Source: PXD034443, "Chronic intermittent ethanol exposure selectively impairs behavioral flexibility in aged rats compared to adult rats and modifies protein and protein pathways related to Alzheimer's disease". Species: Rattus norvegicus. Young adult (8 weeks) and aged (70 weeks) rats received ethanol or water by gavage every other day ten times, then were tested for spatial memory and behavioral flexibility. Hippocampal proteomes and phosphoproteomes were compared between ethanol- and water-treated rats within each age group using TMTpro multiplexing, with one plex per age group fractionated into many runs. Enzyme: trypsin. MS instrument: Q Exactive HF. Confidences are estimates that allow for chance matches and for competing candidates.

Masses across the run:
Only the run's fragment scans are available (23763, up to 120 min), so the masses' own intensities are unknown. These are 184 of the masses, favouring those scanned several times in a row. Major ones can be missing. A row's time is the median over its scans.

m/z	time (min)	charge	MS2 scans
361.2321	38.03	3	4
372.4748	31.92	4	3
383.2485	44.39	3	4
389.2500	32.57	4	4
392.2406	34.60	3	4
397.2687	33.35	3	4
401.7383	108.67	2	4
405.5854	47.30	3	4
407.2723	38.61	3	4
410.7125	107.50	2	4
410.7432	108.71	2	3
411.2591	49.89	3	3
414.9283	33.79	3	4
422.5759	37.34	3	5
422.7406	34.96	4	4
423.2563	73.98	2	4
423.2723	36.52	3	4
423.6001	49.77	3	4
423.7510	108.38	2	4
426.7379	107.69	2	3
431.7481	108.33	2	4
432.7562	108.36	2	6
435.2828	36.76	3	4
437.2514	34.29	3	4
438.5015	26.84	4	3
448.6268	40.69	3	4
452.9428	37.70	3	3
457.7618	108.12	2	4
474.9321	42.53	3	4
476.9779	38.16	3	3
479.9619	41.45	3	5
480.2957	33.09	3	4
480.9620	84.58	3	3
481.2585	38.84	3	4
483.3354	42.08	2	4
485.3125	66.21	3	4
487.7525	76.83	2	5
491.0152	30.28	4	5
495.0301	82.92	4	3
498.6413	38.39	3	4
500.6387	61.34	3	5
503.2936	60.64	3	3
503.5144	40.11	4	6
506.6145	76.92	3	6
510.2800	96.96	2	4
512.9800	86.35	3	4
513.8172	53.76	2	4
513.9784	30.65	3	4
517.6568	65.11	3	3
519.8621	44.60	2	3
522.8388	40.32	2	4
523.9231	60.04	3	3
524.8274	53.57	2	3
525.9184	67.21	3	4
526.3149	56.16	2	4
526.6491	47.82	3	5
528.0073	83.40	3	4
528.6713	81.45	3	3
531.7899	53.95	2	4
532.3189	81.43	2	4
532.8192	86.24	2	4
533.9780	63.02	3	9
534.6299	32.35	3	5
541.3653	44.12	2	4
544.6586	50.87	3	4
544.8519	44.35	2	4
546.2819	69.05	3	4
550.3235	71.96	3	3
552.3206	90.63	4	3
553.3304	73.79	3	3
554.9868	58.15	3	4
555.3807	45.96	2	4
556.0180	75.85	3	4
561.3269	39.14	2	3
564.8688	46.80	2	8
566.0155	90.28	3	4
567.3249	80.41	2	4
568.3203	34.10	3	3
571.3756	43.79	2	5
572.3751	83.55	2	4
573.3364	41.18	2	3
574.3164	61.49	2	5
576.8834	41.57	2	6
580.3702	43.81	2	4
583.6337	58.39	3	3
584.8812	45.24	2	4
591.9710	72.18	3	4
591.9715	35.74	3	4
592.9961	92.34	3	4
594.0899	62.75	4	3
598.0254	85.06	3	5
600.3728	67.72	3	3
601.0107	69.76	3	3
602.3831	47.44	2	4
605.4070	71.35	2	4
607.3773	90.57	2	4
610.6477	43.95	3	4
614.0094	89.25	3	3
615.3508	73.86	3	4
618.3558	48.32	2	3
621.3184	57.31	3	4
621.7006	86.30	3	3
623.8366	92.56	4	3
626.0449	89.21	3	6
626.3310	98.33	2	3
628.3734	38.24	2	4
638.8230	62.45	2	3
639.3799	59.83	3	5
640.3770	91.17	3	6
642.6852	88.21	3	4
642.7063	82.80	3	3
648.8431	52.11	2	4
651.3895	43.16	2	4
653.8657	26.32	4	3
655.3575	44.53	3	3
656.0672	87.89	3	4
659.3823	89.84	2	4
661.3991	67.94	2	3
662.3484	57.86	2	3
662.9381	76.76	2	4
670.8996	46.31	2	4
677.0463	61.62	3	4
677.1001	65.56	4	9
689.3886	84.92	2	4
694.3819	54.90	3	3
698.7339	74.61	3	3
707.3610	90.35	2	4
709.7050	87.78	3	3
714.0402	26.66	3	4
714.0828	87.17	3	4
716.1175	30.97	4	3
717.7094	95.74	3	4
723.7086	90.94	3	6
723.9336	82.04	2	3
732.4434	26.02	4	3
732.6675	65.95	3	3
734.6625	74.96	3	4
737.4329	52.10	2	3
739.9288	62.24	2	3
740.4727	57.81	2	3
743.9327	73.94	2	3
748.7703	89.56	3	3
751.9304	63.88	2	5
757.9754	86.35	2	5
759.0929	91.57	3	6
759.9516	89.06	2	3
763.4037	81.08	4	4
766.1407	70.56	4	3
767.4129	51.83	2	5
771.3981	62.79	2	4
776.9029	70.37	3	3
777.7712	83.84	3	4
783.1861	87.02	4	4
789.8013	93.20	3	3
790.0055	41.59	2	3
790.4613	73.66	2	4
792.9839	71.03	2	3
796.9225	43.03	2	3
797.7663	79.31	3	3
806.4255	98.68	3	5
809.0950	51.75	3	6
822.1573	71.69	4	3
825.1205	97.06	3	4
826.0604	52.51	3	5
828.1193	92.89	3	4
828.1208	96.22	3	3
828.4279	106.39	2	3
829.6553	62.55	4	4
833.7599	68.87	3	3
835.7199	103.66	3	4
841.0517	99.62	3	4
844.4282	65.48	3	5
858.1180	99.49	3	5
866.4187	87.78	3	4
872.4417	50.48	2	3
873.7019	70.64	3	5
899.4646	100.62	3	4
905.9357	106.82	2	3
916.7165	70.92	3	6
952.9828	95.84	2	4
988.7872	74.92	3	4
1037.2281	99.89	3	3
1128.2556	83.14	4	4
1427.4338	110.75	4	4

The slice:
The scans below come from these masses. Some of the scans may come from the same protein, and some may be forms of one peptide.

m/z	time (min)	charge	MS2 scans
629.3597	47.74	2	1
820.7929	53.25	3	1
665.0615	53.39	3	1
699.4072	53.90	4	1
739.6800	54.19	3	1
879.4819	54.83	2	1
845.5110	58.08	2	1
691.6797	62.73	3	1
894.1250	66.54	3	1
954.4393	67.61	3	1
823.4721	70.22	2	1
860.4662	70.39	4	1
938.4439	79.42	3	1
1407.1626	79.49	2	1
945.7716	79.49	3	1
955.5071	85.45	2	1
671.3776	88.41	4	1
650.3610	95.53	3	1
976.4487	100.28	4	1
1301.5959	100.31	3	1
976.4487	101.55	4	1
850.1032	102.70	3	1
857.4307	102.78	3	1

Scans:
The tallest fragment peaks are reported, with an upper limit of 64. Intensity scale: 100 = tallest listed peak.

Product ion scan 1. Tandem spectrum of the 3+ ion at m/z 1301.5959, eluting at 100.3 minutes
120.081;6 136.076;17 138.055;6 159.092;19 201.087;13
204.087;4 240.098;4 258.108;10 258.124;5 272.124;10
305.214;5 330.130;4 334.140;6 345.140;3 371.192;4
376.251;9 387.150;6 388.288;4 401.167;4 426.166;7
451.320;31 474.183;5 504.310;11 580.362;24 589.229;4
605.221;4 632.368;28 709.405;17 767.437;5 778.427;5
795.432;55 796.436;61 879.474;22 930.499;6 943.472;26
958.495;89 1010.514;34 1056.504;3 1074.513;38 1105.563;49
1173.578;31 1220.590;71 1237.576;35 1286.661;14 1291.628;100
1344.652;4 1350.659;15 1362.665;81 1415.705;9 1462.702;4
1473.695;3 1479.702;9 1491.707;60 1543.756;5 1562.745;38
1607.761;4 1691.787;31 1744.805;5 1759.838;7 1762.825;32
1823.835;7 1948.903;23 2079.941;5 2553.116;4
Explained peaks: 120.081 (immonium F), 136.076 (immonium Y), 159.092 (immonium W), 201.087 (internal-AE), 240.098 (internal-EQ-18), 258.108 (internal-EQ), 258.124 (internal-AW), 272.124 (internal-AAE), 305.214 (intact tag), 330.130 (internal-EAE), 334.140 (internal-FDA), 345.140 (internal-SEQ), 371.192 (internal-QEL), 376.251 (b1), 387.150 (internal-EQE), 401.167 (internal-AEAE), 426.166 (internal-YFD), 451.320 (y1), 474.183 (internal-SEQE), 504.310 (b2), 580.362 (y2), 589.229 (internal-YYFD), 632.368 (b3), 709.405 (y3), 767.437 (a4), 778.427 (y4-18), 795.432 (b4), 796.436 (y4), 879.474 (y5-64), 930.499 (a5), 943.472 (y5), 958.495 (b5), 1010.514 (y6-64), 1056.504 (y6-18), 1074.513 (y6), 1105.563 (b6), 1173.578 (y7-64), 1220.590 (b7), 1237.576 (y7), 1286.661 (y8-64), 1291.628 (b8), 1344.652 (b9-18), 1350.659 (y8), 1362.665 (b9), 1415.705 (y9-64), 1473.695 (b10-18), 1479.702 (y9), 1491.707 (b10), 1543.756 (y10-64), 1562.745 (b11), 1607.761 (y10), 1691.787 (b12), 1744.805 (b13-18), 1759.838 (y12-64), 1762.825 (b13), 1823.835 (y12), 1948.903 (b14), 2079.941 (b15), 2553.116 (b19)
Best match: [TMTpro]-AQQYYFDAAEAEAWMSEQELYMM[Oxidation]SEEK[TMTpro] (very high)
Source protein: Spectrin beta chain (Sptbn1, A6JQC5)

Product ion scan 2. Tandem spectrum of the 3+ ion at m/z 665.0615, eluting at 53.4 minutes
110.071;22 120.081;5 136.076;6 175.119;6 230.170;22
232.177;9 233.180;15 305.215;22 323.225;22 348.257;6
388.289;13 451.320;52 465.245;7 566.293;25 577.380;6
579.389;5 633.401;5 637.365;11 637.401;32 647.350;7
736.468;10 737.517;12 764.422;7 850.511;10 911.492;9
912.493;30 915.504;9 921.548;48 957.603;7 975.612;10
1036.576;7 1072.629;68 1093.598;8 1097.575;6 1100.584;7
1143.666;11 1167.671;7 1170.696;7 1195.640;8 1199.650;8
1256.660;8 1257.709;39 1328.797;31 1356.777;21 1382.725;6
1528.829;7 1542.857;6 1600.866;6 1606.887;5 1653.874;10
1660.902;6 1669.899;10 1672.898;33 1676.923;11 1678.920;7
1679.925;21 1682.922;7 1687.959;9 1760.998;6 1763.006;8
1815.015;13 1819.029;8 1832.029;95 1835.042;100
Explained peaks: 136.076 (immonium Y), 305.215 (intact tag), 451.320 (y1), 637.401 (y2), 736.468 (y3), 737.517 (b1), 850.511 (y4), 921.548 (y5), 957.603 (b3), 1036.576 (y6), 1072.629 (b4), 1093.598 (y7), 1143.666 (b5), 1256.660 (y8), 1257.709 (b6), 1356.777 (b7), 1542.857 (b8)
Best match: [TMTpro]-K[TMTpro]YGN[Deamidated]ANVWK[TMTpro] (very high)
Source protein: Serine/threonine-protein phosphatase 2A catalytic subunit alpha isoform (Ppp2ca, P63331) (or a close relative)

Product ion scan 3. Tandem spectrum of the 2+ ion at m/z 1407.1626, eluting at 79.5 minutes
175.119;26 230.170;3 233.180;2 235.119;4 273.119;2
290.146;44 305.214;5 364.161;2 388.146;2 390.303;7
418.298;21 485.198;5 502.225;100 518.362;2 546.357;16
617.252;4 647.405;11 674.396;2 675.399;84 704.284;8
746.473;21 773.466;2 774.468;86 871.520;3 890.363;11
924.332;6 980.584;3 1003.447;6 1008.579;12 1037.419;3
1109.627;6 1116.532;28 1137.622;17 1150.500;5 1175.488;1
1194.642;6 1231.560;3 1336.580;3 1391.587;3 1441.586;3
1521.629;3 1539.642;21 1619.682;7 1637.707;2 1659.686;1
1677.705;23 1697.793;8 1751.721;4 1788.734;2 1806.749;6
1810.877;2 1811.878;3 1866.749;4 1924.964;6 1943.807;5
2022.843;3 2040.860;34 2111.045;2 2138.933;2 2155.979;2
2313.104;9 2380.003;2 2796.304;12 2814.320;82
Explained peaks: 175.119 (y1), 235.119 (internal-PH), 273.119 (y2-17), 290.146 (y2), 305.214 (intact tag), 364.161 (internal-PHE), 388.146 (y3-17), 390.303 (a1), 418.298 (b1), 485.198 (y4-17), 502.225 (y4), 518.362 (a2), 546.357 (b2), 617.252 (y5), 647.405 (a3), 675.399 (b3), 704.284 (y6), 746.473 (a4), 774.468 (b4), 871.520 (b5), 890.363 (y7), 980.584 (a6), 1003.447 (y8), 1008.579 (b6), 1109.627 (a7), 1116.532 (y9), 1137.622 (b7), 1194.642 (b8), 1231.560 (y10), 1391.587 (y11), 1619.682 (y13), 1659.686 (y14-17), 1697.793 (b12), 1788.734 (y15-17), 1810.877 (b13), 1811.878 (b13+i), 2022.843 (y17-17), 2138.933 (y18)
Best match: [TMTpro]-LQEVPHEGPMC[Carbamidomethyl]DLLWSDPDDR (very high)
Source protein: Serine/threonine-protein phosphatase 2A catalytic subunit alpha isoform (Ppp2ca, P63331) (or a close relative)

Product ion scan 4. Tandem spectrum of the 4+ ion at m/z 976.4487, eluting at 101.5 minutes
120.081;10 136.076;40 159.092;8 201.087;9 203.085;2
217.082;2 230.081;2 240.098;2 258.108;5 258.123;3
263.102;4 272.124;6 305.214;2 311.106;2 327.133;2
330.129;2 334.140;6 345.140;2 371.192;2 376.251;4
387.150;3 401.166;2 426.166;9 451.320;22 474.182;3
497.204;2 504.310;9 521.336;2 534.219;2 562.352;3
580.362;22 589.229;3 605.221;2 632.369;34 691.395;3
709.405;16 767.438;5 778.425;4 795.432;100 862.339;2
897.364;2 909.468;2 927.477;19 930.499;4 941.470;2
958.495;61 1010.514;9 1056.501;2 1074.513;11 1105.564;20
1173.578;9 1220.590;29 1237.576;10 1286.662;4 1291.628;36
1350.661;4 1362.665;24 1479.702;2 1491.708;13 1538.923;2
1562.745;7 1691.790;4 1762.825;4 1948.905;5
The same neutral mass as scan 1, at another charge. A modification may sit on another residue here, which would move the fragments between the two sites. The peaks in common include scan 1's b14, y1, y2, y3, y6, y7, y8 and y9.
Explained peaks: 120.081 (immonium F), 136.076 (immonium Y), 159.092 (immonium W), 201.087 (internal-AE), 217.082 (internal-SE), 240.098 (internal-EQ-18), 258.108 (internal-EQ), 258.123 (internal-AW), 263.102 (internal-FD), 272.124 (internal-AAE), 305.214 (intact tag), 311.106 (internal-YM[Oxidation]), 327.133 (internal-YY), 330.129 (internal-EAE), 334.140 (internal-FDA), 345.140 (internal-SEQ), 371.192 (internal-QEL), 376.251 (b1), 387.150 (internal-EQE), 401.166 (internal-AEAE), 426.166 (internal-YFD), 451.320 (y1), 474.182 (internal-SEQE), 497.204 (internal-YFDA), 504.310 (b2), 562.352 (y2-18), 580.362 (y2), 589.229 (internal-YYFD), 632.369 (b3), 691.395 (y3-18), 709.405 (y3), 767.438 (a4), 778.425 (y4-18), 795.432 (b4), 909.468 (y5-18), 927.477 (y5), 930.499 (a5), 941.470 (b5-17), 958.495 (b5), 1010.514 (y6-64), 1056.501 (y6-18), 1074.513 (y6), 1105.564 (b6), 1173.578 (y7-64), 1220.590 (b7), 1237.576 (y7), 1286.662 (y8-64), 1291.628 (b8), 1350.661 (y8), 1362.665 (b9), 1479.702 (y9), 1491.708 (b10), 1562.745 (b11), 1691.790 (b12), 1762.825 (b13), 1948.905 (b14)
Best match: [TMTpro]-AQQYYFDAAEAEAWMSEQELYM[Oxidation]MSEEK[TMTpro] (very high)
Source protein: Spectrin beta chain (Sptbn1, A6JQC5)

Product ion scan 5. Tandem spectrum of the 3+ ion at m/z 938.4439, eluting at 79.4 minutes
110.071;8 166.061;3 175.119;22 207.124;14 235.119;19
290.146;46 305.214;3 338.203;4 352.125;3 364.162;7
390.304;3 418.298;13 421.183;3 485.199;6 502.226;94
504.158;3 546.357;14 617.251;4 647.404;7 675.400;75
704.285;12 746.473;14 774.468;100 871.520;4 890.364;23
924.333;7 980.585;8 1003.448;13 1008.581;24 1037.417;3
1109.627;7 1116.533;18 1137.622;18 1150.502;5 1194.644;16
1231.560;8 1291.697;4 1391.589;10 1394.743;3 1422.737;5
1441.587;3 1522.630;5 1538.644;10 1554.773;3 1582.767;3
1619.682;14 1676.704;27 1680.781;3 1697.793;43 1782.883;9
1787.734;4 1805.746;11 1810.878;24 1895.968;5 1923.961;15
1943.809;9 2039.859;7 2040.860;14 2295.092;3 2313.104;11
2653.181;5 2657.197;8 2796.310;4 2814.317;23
Same neutral mass as scan 3, in a different charge state and at about the same time. The peaks in common include scan 3's y5, y6, y7, y8, y9, y10, y11 and y13.
Explained peaks: 110.071 (immonium H), 175.119 (y1), 207.124 (internal-PH-28), 235.119 (internal-PH), 290.146 (y2), 305.214 (intact tag), 364.162 (internal-PHE), 390.304 (a1), 418.298 (b1), 421.183 (internal-PHEG), 485.199 (y4-17), 502.226 (y4), 504.158 (internal-PMC[Carbamidomethyl]D), 546.357 (b2), 617.251 (y5), 647.404 (a3), 675.400 (b3), 704.285 (y6), 746.473 (a4), 774.468 (b4), 871.520 (b5), 890.364 (y7), 980.585 (a6), 1003.448 (y8), 1008.581 (b6), 1109.627 (a7), 1116.533 (y9), 1137.622 (b7), 1194.644 (b8), 1231.560 (y10), 1291.697 (b9), 1391.589 (y11), 1394.743 (a10), 1422.737 (b10), 1522.630 (y12), 1554.773 (a11), 1582.767 (b11), 1619.682 (y13), 1676.704 (y14), 1680.781 (b12-17), 1697.793 (b12), 1782.883 (a13), 1787.734 (y15-18), 1805.746 (y15), 1810.878 (b13), 1895.968 (a14), 1923.961 (b14), 2039.859 (y17), 2040.860 (y17+i), 2295.092 (b17-17)
Best match: [TMTpro]-LQEVPHEGPMC[Carbamidomethyl]DLLWSDPDDR (very high)
Source protein: Serine/threonine-protein phosphatase 2A catalytic subunit alpha isoform (Ppp2ca, P63331) (or a close relative)

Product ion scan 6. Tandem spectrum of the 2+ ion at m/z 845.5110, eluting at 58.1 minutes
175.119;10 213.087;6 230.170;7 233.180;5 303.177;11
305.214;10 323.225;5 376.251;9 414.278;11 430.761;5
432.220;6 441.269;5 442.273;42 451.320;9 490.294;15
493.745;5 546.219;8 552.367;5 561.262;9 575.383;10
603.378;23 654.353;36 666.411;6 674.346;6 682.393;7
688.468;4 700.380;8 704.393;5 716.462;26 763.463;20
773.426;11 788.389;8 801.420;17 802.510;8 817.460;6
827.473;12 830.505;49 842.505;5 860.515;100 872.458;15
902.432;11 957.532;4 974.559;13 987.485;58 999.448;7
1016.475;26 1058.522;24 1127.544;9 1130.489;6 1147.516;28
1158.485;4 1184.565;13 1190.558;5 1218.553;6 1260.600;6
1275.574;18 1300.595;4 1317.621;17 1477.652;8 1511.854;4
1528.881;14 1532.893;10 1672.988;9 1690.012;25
Explained peaks: 305.214 (intact tag), 376.251 (b1), 430.761 (y5^2), 451.320 (y1), 490.294 (b2), 552.367 (y2), 575.383 (a3), 603.378 (b3), 666.411 (y3), 688.468 (a4), 716.462 (b4), 763.463 (y4), 802.510 (a5), 830.505 (b5), 842.505 (y5-18), 860.515 (y5), 957.532 (y6-17), 974.559 (y6), 1690.012 (prec)
Best match: [TMTpro]-ANLLNPPNTK[TMTpro] (very high)
Source protein: Protein VAC14 homolog (Vac14, Q80W92)
Probably mixed in: [TMTpro]-HPDFADAC[Carbamidomethyl]GLMNNNIEEQR, charge 3, m/z 845.73; its peaks: 175.119 (y1), 303.177 (y2), 432.220 (y3), 561.262 (y4), 654.353 (b3), 674.346 (y5), 788.389 (y6), 801.420 (b4), 872.458 (b5), 902.432 (y7), 987.485 (b6), 1016.475 (y8), 1058.522 (b7), 1147.516 (y9), 1218.553 (b8), 1260.600 (y10), 1275.574 (b9), 1317.621 (y11), 1477.652 (y12)

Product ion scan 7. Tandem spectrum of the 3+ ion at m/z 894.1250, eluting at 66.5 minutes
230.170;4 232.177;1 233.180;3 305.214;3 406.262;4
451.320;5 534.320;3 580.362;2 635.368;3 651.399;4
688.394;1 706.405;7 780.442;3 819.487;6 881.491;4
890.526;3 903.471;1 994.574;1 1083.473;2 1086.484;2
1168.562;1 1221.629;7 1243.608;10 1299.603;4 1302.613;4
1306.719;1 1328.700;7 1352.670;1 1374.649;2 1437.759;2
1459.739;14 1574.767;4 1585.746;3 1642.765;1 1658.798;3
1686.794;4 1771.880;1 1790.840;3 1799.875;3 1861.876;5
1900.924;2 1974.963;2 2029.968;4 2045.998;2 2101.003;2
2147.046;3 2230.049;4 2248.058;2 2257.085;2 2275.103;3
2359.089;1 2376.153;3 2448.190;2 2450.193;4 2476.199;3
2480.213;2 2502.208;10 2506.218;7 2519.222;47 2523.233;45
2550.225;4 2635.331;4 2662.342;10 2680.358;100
Explained peaks: 305.214 (intact tag), 406.262 (b1), 451.320 (y1), 534.320 (b2), 580.362 (y2), 635.368 (b3), 651.399 (y3), 688.394 (b4-18), 706.405 (b4), 780.442 (y4), 819.487 (b5), 881.491 (y5), 890.526 (b6), 994.574 (y6), 1243.608 (b9), 1306.719 (y9), 1374.649 (b10), 1437.759 (y10), 1574.767 (y11), 1585.746 (b12), 1658.798 (a13), 1686.794 (b13), 1771.880 (a14), 1790.840 (y13), 1799.875 (b14), 1861.876 (y14), 1900.924 (b15), 1974.963 (y15), 2029.968 (b16), 2045.998 (y16), 2101.003 (b17), 2147.046 (y17), 2230.049 (b18), 2257.085 (y18-18), 2275.103 (y18), 2680.358 (prec)
Best match: [TMTpro]-TQTAIASEDMPNTLTEAEK[TMTpro], carrying a sodium ion in place of a proton (+21.982 Da) at an undetermined site (high)
Source protein: Spectrin beta chain (Sptbn1, A6JQC5)

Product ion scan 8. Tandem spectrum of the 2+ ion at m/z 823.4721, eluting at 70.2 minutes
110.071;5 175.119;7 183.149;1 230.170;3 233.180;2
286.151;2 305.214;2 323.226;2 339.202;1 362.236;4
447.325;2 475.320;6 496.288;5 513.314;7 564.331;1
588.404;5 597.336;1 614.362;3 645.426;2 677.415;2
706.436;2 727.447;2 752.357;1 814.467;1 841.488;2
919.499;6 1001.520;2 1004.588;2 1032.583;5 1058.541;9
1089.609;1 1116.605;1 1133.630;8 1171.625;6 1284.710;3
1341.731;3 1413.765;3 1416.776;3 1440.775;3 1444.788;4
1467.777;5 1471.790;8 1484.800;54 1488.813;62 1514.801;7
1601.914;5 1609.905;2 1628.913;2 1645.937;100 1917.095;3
Explained peaks: 175.119 (y1), 286.151 (y2-17), 305.214 (intact tag), 339.202 (internal-PLQ), 362.236 (b1), 447.325 (a2), 475.320 (b2), 496.288 (y4-17), 513.314 (y4), 588.404 (b3), 597.336 (y5-17), 614.362 (y5), 645.426 (b4), 727.447 (y6), 814.467 (prec-18^2), 841.488 (y7), 919.499 (b6), 1001.520 (y8), 1004.588 (a7), 1032.583 (b7), 1058.541 (y9), 1116.605 (b8-17), 1133.630 (b8), 1171.625 (y10), 1284.710 (y11), 1645.937 (prec)
Best match: [TMTpro]-GLLGC[Carbamidomethyl]NITPLQR (very high)
Source protein: 26S proteasome non-ATPase regulatory subunit 9 (Psmd9, Q9WTV5)

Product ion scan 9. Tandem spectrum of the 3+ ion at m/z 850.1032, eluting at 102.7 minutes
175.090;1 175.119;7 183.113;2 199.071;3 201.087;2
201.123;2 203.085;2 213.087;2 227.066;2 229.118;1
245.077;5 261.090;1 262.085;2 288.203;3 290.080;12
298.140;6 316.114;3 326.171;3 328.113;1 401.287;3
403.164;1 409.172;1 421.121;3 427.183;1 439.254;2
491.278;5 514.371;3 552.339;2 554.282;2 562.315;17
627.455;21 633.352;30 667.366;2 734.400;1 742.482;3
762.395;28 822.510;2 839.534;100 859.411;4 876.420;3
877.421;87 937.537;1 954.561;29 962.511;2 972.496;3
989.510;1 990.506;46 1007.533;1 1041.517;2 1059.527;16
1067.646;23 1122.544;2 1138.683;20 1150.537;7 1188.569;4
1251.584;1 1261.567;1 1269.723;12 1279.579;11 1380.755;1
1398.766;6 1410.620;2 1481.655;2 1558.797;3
Explained peaks: 175.090 (internal-MA-28), 175.119 (y1), 201.087 (internal-EA), 201.123 (internal-DL-28), 203.085 (internal-MA), 213.087 (internal-DP), 227.066 (internal-ED-18), 229.118 (internal-DL), 245.077 (internal-ED), 261.090 (internal-EM), 262.085 (internal-C[Carbamidomethyl]E-28), 288.203 (y2), 290.080 (internal-C[Carbamidomethyl]E), 316.114 (internal-AED), 326.171 (internal-LDP), 328.113 (internal-DPD), 401.287 (y3), 403.164 (internal-LC[Carbamidomethyl]E), 421.121 (internal-C[Carbamidomethyl]EM), 439.254 (internal-PDLL), 491.278 (b2), 514.371 (y4), 552.339 (internal-PDLLL), 562.315 (b3), 627.455 (y5), 633.352 (b4), 734.400 (a5), 742.482 (y6), 762.395 (b5), 822.510 (y7-17), 839.534 (y7), 859.411 (b6-18), 877.421 (b6), 937.537 (y8-17), 954.561 (y8), 962.511 (a7), 972.496 (b7-18), 990.506 (b7), 1067.646 (y9), 1122.544 (a8), 1138.683 (y10), 1150.537 (b8), 1251.584 (a9), 1261.567 (b9-18), 1269.723 (y11), 1279.579 (b9), 1380.755 (y12-18), 1398.766 (y12), 1410.620 (b10), 1481.655 (b11), 1558.797 (y13)
Best match: [TMTpro]-GEAAEDLC[Carbamidomethyl]EMALDPDLLLLR (very high)
Source protein: Cell cycle and apoptosis regulator 2 (Ccar2, F1LM55)

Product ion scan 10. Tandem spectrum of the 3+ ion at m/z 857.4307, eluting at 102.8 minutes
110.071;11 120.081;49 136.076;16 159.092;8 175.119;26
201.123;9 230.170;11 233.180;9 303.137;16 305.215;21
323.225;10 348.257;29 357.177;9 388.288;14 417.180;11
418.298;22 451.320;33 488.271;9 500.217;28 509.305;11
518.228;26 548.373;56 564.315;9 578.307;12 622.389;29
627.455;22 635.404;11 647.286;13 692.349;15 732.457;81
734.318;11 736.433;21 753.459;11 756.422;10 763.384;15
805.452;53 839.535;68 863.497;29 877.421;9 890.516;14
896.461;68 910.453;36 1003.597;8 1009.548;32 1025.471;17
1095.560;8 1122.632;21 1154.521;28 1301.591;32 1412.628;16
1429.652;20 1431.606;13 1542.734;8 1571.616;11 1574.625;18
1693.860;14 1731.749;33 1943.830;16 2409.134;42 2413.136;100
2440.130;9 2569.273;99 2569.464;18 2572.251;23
Explained peaks: -
Best match: unassigned

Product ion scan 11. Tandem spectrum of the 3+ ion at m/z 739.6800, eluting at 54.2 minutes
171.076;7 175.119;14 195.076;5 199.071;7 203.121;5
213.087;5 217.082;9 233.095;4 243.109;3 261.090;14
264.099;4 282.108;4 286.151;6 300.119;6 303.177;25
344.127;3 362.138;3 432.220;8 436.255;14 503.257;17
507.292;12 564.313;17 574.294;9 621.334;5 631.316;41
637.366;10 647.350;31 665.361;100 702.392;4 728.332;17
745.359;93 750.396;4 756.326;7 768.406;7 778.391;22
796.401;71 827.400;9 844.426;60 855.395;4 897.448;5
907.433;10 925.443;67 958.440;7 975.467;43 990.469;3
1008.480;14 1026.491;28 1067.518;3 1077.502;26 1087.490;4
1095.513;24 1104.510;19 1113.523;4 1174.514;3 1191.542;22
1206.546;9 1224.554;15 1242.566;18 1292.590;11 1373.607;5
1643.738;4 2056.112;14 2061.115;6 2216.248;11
Explained peaks: 175.119 (y1), 199.071 (internal-SE-18), 217.082 (internal-SE), 233.095 (internal-TM), 243.109 (internal-NGA), 261.090 (internal-ME), 286.151 (y2-17), 303.177 (y2), 344.127 (internal-TME-18), 362.138 (internal-TME), 432.220 (y3), 436.255 (b1), 503.257 (y4), 507.292 (b2), 564.313 (b3), 574.294 (y5), 631.316 (y6), 637.366 (a4), 647.350 (b4-18), 665.361 (b4), 728.332 (y7-17), 745.359 (y7), 768.406 (a5), 778.391 (b5-18), 796.401 (b5), 827.400 (y8-17), 844.426 (y8), 897.448 (a6), 907.433 (b6-18), 925.443 (b6), 958.440 (y9-17), 975.467 (y9), 1008.480 (b7-18), 1026.491 (b7), 1087.490 (y10-17), 1095.513 (b8-18), 1104.510 (y10), 1113.523 (b8), 1174.514 (y11-17), 1191.542 (y11), 1224.554 (b9-18), 1242.566 (b9), 1292.590 (y12), 1373.607 (b10), 1643.738 (b13)
Best match: [TMTpro]-MAGTMETSEMVNGAAEQR (very high)
Source protein: Spectrin beta chain (Sptbn1, A6JQC5)

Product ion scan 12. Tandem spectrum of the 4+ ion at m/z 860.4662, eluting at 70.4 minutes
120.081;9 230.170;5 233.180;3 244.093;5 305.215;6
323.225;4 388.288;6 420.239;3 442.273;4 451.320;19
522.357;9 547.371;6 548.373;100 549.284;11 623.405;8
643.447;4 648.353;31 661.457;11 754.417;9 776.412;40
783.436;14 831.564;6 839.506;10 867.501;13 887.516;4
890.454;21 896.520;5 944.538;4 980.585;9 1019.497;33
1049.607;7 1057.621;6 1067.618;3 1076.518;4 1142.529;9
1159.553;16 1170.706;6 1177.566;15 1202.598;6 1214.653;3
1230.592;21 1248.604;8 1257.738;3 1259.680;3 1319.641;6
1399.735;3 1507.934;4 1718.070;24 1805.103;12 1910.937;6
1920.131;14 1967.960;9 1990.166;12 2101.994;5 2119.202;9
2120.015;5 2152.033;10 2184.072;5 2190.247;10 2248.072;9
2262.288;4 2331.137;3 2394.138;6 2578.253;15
Explained peaks: 244.093 (internal-NE), 305.215 (intact tag), 420.239 (b1), 451.320 (y1), 548.373 (y2), 549.284 (b2), 643.447 (y3-18), 648.353 (b3), 661.457 (y3), 776.412 (b4), 831.564 (y5), 887.516 (internal-PLK[TMTpro]ED), 890.454 (b5), 944.538 (internal-PLK[TMTpro]EDG), 1019.497 (b6), 1057.621 (y7-18), 1076.518 (b7), 1159.553 (b8-18), 1177.566 (b8), 1230.592 (b9-18), 1248.604 (b9), 1319.641 (b10), 1507.934 (y8), 1718.070 (y10), 1805.103 (y11), 1920.131 (y12), 2262.288 (y16)
Best match: [TMTpro]-DEVQNEGTAAEADSPLK[TMTpro]EDGLLPK[TMTpro] (very high)
Source protein: Cell cycle and apoptosis regulator 2 (Ccar2, F1LM55)

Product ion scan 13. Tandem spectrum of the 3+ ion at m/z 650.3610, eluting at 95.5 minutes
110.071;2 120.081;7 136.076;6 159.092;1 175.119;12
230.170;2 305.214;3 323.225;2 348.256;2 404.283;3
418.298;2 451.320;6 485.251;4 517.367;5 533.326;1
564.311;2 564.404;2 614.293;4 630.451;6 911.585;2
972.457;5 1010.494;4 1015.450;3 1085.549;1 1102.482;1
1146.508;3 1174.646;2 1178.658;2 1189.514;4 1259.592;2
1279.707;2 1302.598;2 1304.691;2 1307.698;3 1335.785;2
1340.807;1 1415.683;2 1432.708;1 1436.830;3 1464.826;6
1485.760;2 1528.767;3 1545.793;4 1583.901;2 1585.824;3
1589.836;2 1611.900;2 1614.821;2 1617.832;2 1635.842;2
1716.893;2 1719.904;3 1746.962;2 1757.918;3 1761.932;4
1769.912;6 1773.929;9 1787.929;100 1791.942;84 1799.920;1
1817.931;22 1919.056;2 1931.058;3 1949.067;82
Explained peaks: 120.081 (immonium F), 136.076 (immonium Y), 175.119 (y1), 305.214 (intact tag), 404.283 (b1), 485.251 (y3), 517.367 (b2), 614.293 (y4), 630.451 (b3), 1015.450 (y8-17), 1102.482 (y9-17), 1189.514 (y10-17), 1302.598 (y11-17), 1335.785 (b10), 1415.683 (y12-17), 1432.708 (y12), 1436.830 (a11), 1464.826 (b11), 1528.767 (y13-17), 1545.793 (y13), 1583.901 (a12), 1611.900 (b12), 1949.067 (prec)
Best match: [TMTpro]-VLLLSSPGLEEFYR, carrying a sodium ion in place of a proton (+21.982 Da) at an undetermined site (high)
Source protein: Cell cycle and apoptosis regulator 2 (Ccar2, F1LM55)

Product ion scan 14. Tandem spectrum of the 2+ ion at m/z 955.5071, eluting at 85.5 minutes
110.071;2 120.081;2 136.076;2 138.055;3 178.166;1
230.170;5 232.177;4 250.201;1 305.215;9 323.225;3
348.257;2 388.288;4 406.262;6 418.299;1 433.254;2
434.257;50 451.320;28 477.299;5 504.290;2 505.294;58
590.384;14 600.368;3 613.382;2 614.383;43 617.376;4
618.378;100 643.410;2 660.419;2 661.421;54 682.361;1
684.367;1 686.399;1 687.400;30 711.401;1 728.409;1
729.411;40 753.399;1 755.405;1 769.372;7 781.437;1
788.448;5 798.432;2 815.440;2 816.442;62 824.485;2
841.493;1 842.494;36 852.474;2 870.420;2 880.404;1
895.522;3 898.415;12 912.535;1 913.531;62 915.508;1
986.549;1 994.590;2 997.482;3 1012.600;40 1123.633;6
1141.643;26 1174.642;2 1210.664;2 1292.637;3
Explained peaks: 136.076 (immonium Y), 305.215 (intact tag), 406.262 (a1), 434.257 (b1), 451.320 (y1), 477.299 (a2), 505.294 (b2), 590.384 (a3), 600.368 (b3-18), 614.383 (y2), 618.378 (b3), 711.401 (y3-18), 729.411 (y3), 769.372 (b4), 824.485 (y4-18), 842.494 (y4), 870.420 (a5), 880.404 (b5-18), 895.522 (y5-18), 898.415 (b5), 913.531 (y5), 994.590 (y6-18), 997.482 (b6), 1012.600 (y6), 1123.633 (y7-18), 1141.643 (y7), 1292.637 (y8)
Best match: [TMTpro]-EAIC[Trioxidation]EVALDYK[TMTpro] (high)
Source protein: Spectrin beta chain (Sptbn1, A6JQC5)

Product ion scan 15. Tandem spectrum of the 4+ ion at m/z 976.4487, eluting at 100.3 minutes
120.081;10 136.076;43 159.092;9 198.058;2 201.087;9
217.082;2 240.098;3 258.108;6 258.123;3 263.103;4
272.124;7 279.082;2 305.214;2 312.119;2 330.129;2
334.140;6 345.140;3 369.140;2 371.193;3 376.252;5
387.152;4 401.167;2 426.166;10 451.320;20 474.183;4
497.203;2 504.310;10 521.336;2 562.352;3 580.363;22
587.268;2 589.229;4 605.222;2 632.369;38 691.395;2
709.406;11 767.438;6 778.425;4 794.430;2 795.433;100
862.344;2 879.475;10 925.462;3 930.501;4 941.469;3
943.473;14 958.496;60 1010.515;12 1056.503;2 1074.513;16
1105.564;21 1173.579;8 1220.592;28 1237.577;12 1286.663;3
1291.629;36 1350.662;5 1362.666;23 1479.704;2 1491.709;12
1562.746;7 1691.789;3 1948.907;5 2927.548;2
The same precursor as scan 4. A modification may sit on another residue here, which would move the fragments between the two sites. The peaks in common include scan 4's b14, y1, y2, y3, y6, y7, y8 and y9.
Explained peaks: 120.081 (immonium F), 136.076 (immonium Y), 159.092 (immonium W), 201.087 (internal-AE), 217.082 (internal-SE), 240.098 (internal-EQ-18), 258.108 (internal-EQ), 258.123 (internal-AW), 263.103 (internal-FD), 272.124 (internal-AAE), 279.082 (internal-MM[Oxidation]), 305.214 (intact tag), 312.119 (internal-EAE-18), 330.129 (internal-EAE), 334.140 (internal-FDA), 345.140 (internal-SEQ), 369.140 (internal-EQE-18), 371.193 (internal-QEL), 376.252 (b1), 387.152 (internal-EQE), 401.167 (internal-AEAE), 426.166 (internal-YFD), 451.320 (y1), 474.183 (internal-SEQE), 497.203 (internal-YFDA), 504.310 (b2), 562.352 (y2-18), 580.363 (y2), 589.229 (internal-YYFD), 632.369 (b3), 691.395 (y3-18), 709.406 (y3), 767.438 (a4), 778.425 (y4-18), 795.433 (b4), 879.475 (y5-64), 925.462 (y5-18), 930.501 (a5), 941.469 (b5-17), 943.473 (y5), 958.496 (b5), 1010.515 (y6-64), 1056.503 (y6-18), 1074.513 (y6), 1105.564 (b6), 1173.579 (y7-64), 1220.592 (b7), 1237.577 (y7), 1286.663 (y8-64), 1291.629 (b8), 1350.662 (y8), 1362.666 (b9), 1479.704 (y9), 1491.709 (b10), 1562.746 (b11), 1691.789 (b12), 1948.907 (b14)
Best match: [TMTpro]-AQQYYFDAAEAEAWMSEQELYMM[Oxidation]SEEK[TMTpro] (very high)
Source protein: Spectrin beta chain (Sptbn1, A6JQC5)

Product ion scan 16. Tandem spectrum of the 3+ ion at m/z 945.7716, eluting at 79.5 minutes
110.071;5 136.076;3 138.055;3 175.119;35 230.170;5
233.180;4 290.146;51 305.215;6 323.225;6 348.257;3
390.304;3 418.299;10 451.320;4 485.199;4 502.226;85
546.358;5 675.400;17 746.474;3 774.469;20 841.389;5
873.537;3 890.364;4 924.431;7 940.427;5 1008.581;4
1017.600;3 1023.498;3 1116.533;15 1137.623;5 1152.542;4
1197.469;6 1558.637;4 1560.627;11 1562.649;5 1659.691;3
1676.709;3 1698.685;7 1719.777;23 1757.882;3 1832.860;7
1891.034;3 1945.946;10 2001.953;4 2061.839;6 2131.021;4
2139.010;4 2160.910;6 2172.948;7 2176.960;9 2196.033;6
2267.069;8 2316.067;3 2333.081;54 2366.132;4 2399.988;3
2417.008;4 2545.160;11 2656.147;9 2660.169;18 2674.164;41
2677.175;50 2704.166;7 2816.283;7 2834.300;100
Against scan 3, the neutral mass is about 21.98 Da heavier. Recurring here: scan 3's b3, b4, b6, y1, y2, y4, y7 and y9. Shifted by that mass: scan 3's b12 to 1719.777, b13 to 1832.860, y18 to 2160.910.
Explained peaks: 110.071 (immonium H), 175.119 (y1), 290.146 (y2), 305.215 (intact tag), 390.304 (a1), 418.299 (b1), 485.199 (y4-17), 502.226 (y4), 546.358 (b2), 675.400 (b3), 746.474 (a4), 774.469 (b4), 890.364 (y7), 1008.581 (b6), 1116.533 (y9), 1659.691 (y14-17), 1676.709 (y14), 1719.777 (b12), 1832.860 (b13), 1945.946 (b14), 2061.839 (y17), 2160.910 (y18), 2316.067 (b17-18), 2399.988 (y20-18)
Best match: [TMTpro]-LQEVPHEGPMC[Carbamidomethyl]DLLWSDPDDR with a sodium ion in place of a proton (+21.982 Da); the site is not settled (high)
Source protein: Serine/threonine-protein phosphatase 2A catalytic subunit alpha isoform (Ppp2ca, P63331) (or a close relative)

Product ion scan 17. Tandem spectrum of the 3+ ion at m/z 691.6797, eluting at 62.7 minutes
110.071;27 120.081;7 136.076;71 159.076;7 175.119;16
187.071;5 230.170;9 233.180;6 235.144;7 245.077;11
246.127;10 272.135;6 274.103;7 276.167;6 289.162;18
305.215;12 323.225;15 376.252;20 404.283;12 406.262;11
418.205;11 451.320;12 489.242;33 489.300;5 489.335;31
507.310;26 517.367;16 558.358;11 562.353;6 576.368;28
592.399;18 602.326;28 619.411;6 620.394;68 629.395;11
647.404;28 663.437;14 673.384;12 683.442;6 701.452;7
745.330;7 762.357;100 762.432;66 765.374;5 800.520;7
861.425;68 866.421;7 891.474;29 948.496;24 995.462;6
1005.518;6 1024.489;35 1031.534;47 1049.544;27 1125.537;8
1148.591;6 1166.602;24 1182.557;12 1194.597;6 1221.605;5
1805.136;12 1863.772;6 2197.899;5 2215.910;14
Explained peaks: 136.076 (immonium Y), 159.076 (internal-SA), 175.119 (y1), 187.071 (internal-AD), 245.077 (internal-DE), 272.135 (y2-17), 274.103 (internal-SAD), 289.162 (y2), 305.215 (intact tag), 376.252 (b1), 418.205 (y3), 489.242 (y4), 489.335 (b2), 558.358 (b3-18), 576.368 (b3), 602.326 (y5), 619.411 (a4), 629.395 (b4-18), 647.404 (b4), 745.330 (y6-17), 762.357 (y6), 762.432 (b5), 861.425 (y7), 891.474 (b6), 948.496 (b7), 1024.489 (y8), 1031.534 (b8-18), 1049.544 (b8), 1125.537 (y9), 1182.557 (y10), 1194.597 (b9-18)
Best match: [TMTpro]-AISADEGTYVC[Carbamidomethyl]IAENR (very high)
Source protein: Roundabout guidance receptor 2 (Robo2, A0ABK0LCL0)

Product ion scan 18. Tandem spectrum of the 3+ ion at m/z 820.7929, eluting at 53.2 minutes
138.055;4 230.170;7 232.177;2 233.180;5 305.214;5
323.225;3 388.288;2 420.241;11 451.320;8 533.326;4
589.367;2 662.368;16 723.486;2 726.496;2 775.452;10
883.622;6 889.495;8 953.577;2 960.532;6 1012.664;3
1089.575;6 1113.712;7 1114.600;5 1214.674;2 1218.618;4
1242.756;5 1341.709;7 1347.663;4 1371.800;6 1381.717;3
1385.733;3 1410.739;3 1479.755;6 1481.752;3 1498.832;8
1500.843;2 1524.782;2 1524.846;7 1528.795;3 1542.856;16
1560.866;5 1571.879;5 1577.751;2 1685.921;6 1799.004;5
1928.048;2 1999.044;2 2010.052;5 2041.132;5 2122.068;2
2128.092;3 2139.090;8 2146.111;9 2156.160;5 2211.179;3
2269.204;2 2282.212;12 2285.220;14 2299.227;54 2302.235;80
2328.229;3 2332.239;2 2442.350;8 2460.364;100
Explained peaks: 305.214 (intact tag), 420.241 (b1), 451.320 (y1), 533.326 (b2), 662.368 (b3), 775.452 (b4), 883.622 (y2), 889.495 (b5), 960.532 (b6), 1012.664 (y3), 1089.575 (b7), 1113.712 (y4), 1218.618 (b8), 1242.756 (y5), 1347.663 (b9), 1371.800 (y6), 1500.843 (y7), 1571.879 (y8), 1577.751 (b11), 1685.921 (y9), 1799.004 (y10), 1928.048 (y11), 2010.052 (b12), 2041.132 (y12), 2460.364 (prec)
Best match: [TMTpro]-DLEINAEEETEK[TMTpro]K[TMTpro] (very high)
Source protein: Ankyrin-3 (Ank3, O70511)

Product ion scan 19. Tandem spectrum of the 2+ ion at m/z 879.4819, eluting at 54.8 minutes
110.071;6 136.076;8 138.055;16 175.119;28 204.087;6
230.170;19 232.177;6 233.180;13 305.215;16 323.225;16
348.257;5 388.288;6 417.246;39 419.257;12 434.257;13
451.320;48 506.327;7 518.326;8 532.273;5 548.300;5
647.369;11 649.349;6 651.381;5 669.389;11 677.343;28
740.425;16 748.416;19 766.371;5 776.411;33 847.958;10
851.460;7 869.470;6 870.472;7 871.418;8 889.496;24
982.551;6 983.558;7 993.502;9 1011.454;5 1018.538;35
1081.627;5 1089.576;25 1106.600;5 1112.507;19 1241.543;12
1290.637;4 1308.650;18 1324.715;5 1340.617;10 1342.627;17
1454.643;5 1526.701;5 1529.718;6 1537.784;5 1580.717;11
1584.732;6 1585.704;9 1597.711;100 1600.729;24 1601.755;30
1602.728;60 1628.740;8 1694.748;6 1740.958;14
Explained peaks: 305.215 (intact tag), 434.257 (b1), 451.320 (y1), 548.300 (b2), 649.349 (a3), 651.381 (y2-18), 669.389 (y2), 677.343 (b3), 740.425 (y3), 748.416 (a4), 776.411 (b4), 851.460 (y4-18), 869.470 (y4), 870.472 (prec-18^2), 889.496 (b5), 982.551 (y5), 983.558 (y5+i), 1018.538 (b6), 1081.627 (y6), 1089.576 (b7), 1324.715 (y8)
Best match: [TMTpro]-ENEVLEAW[Dioxidation]K[TMTpro] (high)
Source protein: Spectrin beta chain (Sptbn1, A6JQC5)

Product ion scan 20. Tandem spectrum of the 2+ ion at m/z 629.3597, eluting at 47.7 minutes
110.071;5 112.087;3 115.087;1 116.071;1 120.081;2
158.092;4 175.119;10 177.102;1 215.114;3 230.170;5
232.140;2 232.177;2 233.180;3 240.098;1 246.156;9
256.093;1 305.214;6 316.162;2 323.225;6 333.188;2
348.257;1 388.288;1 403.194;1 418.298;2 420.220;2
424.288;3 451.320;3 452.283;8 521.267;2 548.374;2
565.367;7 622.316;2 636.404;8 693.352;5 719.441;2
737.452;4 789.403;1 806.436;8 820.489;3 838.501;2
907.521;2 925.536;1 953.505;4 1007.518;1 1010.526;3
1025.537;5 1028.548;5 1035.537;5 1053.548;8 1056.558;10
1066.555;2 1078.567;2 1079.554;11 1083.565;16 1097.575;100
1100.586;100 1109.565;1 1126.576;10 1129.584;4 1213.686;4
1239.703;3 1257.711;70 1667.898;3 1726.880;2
Explained peaks: 112.087 (immonium R-17), 120.081 (immonium F), 158.092 (y1-17), 175.119 (y1), 215.114 (y2-17), 232.140 (y2), 305.214 (intact tag), 316.162 (y3-17), 333.188 (y3), 403.194 (y4-17), 420.220 (y4), 424.288 (a1), 452.283 (b1), 521.267 (y5), 565.367 (b2), 622.316 (y6), 636.404 (b3), 693.352 (y7), 719.441 (b4-18), 737.452 (b4), 789.403 (y8-17), 806.436 (y8), 820.489 (b5-18), 838.501 (b5), 907.521 (b6-18), 925.536 (b6), 1257.711 (prec)
Best match: [TMTpro]-FLATTSTGR (very high)
Source protein: CACN subunit beta associated regulatory protein (Cbarp, F1MAS1)

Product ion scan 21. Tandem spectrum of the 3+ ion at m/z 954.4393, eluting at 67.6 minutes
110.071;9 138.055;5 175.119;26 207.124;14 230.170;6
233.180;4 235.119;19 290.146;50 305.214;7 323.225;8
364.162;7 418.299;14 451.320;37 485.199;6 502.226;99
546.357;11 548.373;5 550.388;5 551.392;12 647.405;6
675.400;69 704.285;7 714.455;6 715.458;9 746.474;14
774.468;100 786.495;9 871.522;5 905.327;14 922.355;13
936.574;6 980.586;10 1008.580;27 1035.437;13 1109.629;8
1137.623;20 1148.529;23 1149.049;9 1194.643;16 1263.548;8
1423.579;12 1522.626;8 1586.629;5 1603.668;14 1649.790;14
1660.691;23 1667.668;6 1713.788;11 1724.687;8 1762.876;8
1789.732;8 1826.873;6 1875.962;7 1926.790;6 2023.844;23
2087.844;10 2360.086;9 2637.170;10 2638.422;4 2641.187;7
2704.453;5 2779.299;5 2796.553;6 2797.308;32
Relative to scan 3, the neutral mass is about 47.99 Da heavier. The peaks in common include that scan's b5, b6, b7, b8, y1, y2, y4 and y6. Shifted by that mass: scan 3's y13 to 1667.668.
Explained peaks: 110.071 (immonium H), 175.119 (y1), 207.124 (internal-PH-28), 235.119 (internal-PH), 290.146 (y2), 305.214 (intact tag), 364.162 (internal-PHE), 418.299 (b1), 485.199 (y4-17), 502.226 (y4), 546.357 (b2), 647.405 (a3), 675.400 (b3), 704.285 (y6), 746.474 (a4), 774.468 (b4), 871.522 (b5), 905.327 (y7-17), 922.355 (y7), 980.586 (a6), 1008.580 (b6), 1035.437 (y8), 1109.629 (a7), 1137.623 (b7), 1148.529 (y9), 1194.643 (b8), 1263.548 (y10), 1423.579 (y11), 1603.668 (y13-64), 1649.790 (b12-64), 1660.691 (y14-64), 1667.668 (y13), 1713.788 (b12), 1724.687 (y14), 1762.876 (b13-64), 1789.732 (y15-64), 1826.873 (b13), 1875.962 (b14-64), 1926.790 (y16-64), 2023.844 (y17-64), 2087.844 (y17), 2360.086 (b17)
Best match: [TMTpro]-LQEVPHEGPM[Oxidation]C[Carbamidomethyl]DLLW[Dioxidation]SDPDDR (moderate); else [TMTpro]-LQEVPHEGP[Oxidation]MC[Carbamidomethyl]DLLW[Dioxidation]SDPDDR (very low)
Source protein: Serine/threonine-protein phosphatase 2A catalytic subunit alpha isoform (Ppp2ca, P63331) (or a close relative)

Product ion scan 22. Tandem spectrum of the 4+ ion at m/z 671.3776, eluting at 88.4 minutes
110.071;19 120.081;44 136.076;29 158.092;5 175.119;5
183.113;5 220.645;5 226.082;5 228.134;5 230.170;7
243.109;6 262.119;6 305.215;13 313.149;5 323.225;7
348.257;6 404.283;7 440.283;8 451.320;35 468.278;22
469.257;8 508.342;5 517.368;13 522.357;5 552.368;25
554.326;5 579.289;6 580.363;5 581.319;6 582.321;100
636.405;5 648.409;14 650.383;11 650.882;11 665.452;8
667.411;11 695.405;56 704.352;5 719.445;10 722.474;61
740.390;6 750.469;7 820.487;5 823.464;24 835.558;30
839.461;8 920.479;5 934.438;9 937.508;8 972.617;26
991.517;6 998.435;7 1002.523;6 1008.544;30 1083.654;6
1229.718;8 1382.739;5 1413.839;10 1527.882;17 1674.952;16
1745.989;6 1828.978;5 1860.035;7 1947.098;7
Explained peaks: 110.071 (immonium H), 120.081 (immonium F), 136.076 (immonium Y), 228.134 (internal-NL), 243.109 (internal-QN), 262.119 (internal-FN), 305.215 (intact tag), 440.283 (a1), 451.320 (y1), 468.278 (b1), 552.368 (y2), 554.326 (a2), 582.321 (b2), 650.882 (y9^2), 665.452 (y3), 667.411 (a3), 695.405 (b3), 722.474 (y4), 823.464 (b4), 835.558 (y5), 920.479 (b5-17), 937.508 (b5), 972.617 (y6), 991.517 (b6-17), 1008.544 (b6), 1083.654 (y7-17), 1229.718 (y8), 1382.739 (b9), 1413.839 (y10), 1527.882 (y11), 1674.952 (y12), 1745.989 (y13), 1860.035 (y14)
Best match: [TMTpro]-YNLQNAFNLAEQHLGLTK[TMTpro] (very high)
Source protein: Spectrin beta chain (Sptbn1, A6JQC5)

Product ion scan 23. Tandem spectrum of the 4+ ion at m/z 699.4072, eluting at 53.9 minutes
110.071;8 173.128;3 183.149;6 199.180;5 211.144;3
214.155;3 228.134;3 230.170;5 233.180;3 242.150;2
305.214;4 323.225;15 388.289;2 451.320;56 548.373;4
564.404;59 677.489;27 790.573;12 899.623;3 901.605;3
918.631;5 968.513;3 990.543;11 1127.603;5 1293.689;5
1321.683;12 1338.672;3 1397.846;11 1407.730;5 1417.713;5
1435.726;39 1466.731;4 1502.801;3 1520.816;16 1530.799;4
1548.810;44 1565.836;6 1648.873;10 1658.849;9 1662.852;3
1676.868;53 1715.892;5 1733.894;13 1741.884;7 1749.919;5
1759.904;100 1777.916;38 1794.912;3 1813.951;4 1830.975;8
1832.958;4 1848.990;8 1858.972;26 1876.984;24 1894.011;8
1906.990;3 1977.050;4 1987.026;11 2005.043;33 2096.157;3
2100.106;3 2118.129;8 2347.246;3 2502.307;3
Explained peaks: 110.071 (immonium H), 214.155 (internal-LQ-28), 228.134 (internal-NL), 242.150 (internal-LQ), 305.214 (intact tag), 451.320 (y1), 564.404 (y2), 677.489 (y3), 790.573 (y4), 901.605 (y5-17), 918.631 (y5), 990.543 (b7), 1127.603 (b8), 1293.689 (a10), 1321.683 (b10), 1407.730 (a11), 1417.713 (b11-18), 1435.726 (b11), 1520.816 (a12), 1530.799 (b12-18), 1548.810 (b12), 1648.873 (a13), 1658.849 (b13-18), 1676.868 (b13), 1749.919 (a14), 1759.904 (b14-18), 1777.916 (b14), 1848.990 (a15), 1858.972 (b15-18), 1876.984 (b15), 1977.050 (a16), 1987.026 (b16-18), 2005.043 (b16), 2100.106 (b17-18), 2118.129 (b17)
Best match: [TMTpro]-PLATSTDHGHNLQTVQLLIK[TMTpro] (very high)
Source protein: Spectrin beta chain (Sptbn1, A6JQC5)

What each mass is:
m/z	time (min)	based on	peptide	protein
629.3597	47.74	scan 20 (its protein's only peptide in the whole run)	[TMTpro]-FLATTSTGR	Cbarp (rests on one peptide)
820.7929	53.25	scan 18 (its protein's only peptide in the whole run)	[TMTpro]-DLEINAEEETEK[TMTpro]K[TMTpro]	Ank3 (rests on one peptide)
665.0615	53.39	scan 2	[TMTpro]-K[TMTpro]YGN[Deamidated]ANVWK[TMTpro]	Ppp2ca (or a close relative)
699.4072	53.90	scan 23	[TMTpro]-PLATSTDHGHNLQTVQLLIK[TMTpro]	Sptbn1
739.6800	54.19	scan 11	[TMTpro]-MAGTMETSEMVNGAAEQR	Sptbn1
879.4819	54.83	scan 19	[TMTpro]-ENEVLEAW[Dioxidation]K[TMTpro]	Sptbn1
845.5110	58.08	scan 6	[TMTpro]-ANLLNPPNTK[TMTpro]	Vac14
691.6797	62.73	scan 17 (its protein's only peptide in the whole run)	[TMTpro]-AISADEGTYVC[Carbamidomethyl]IAENR	Robo2 (rests on one peptide)
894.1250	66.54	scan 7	[TMTpro]-TQTAIASEDMPNTLTEAEK[TMTpro] + a sodium ion in place of a proton (+21.982 Da) (site open)	Sptbn1
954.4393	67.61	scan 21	[TMTpro]-LQEVPHEGPM[Oxidation]C[Carbamidomethyl]DLLW[Dioxidation]SDPDDR (site uncertain)	Ppp2ca (or a close relative)
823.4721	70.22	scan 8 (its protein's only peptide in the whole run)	[TMTpro]-GLLGC[Carbamidomethyl]NITPLQR	Psmd9 (rests on one peptide)
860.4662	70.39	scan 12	[TMTpro]-DEVQNEGTAAEADSPLK[TMTpro]EDGLLPK[TMTpro]	Ccar2
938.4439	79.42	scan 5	[TMTpro]-LQEVPHEGPMC[Carbamidomethyl]DLLWSDPDDR	Ppp2ca (or a close relative)
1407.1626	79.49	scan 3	[TMTpro]-LQEVPHEGPMC[Carbamidomethyl]DLLWSDPDDR	Ppp2ca (or a close relative)
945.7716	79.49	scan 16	[TMTpro]-LQEVPHEGPMC[Carbamidomethyl]DLLWSDPDDR plus a sodium ion in place of a proton (+21.982 Da), site not determined	Ppp2ca (or a close relative)
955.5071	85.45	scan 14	[TMTpro]-EAIC[Trioxidation]EVALDYK[TMTpro]	Sptbn1
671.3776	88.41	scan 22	[TMTpro]-YNLQNAFNLAEQHLGLTK[TMTpro]	Sptbn1
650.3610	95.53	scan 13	[TMTpro]-VLLLSSPGLEEFYR plus a sodium ion in place of a proton (+21.982 Da), site not determined	Ccar2
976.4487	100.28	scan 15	[TMTpro]-AQQYYFDAAEAEAWMSEQELYMM[Oxidation]SEEK[TMTpro]	Sptbn1
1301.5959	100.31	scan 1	[TMTpro]-AQQYYFDAAEAEAWMSEQELYMM[Oxidation]SEEK[TMTpro]	Sptbn1
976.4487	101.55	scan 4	[TMTpro]-AQQYYFDAAEAEAWMSEQELYM[Oxidation]MSEEK[TMTpro]	Sptbn1
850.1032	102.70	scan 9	[TMTpro]-GEAAEDLC[Carbamidomethyl]EMALDPDLLLLR	Ccar2
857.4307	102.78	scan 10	unassigned	-

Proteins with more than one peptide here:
- Scans 1, 4, 7, 11, 14, 15, 19, 22 and 23: 7 peptides of Spectrin beta chain (Sptbn1, A6JQC5). These scans cover residues 232-249, 1081-1099, 1506-1525, 1594-1620, 1886-1894, 2140-2157 and 2258-2268 of its 2363 residues.
- Scans 2, 3, 5, 16 and 21: 2 peptides of Serine/threonine-protein phosphatase 2A catalytic subunit alpha isoform (Ppp2ca, P63331). These scans cover residues 136-144 and 186-206 of its 309 residues. Each could also come from a close relative.
- Scans 9, 12 and 13: 3 peptides of Cell cycle and apoptosis regulator 2 (Ccar2, F1LM55). These scans cover residues 310-323, 599-622 and 636-655 of its 922 residues.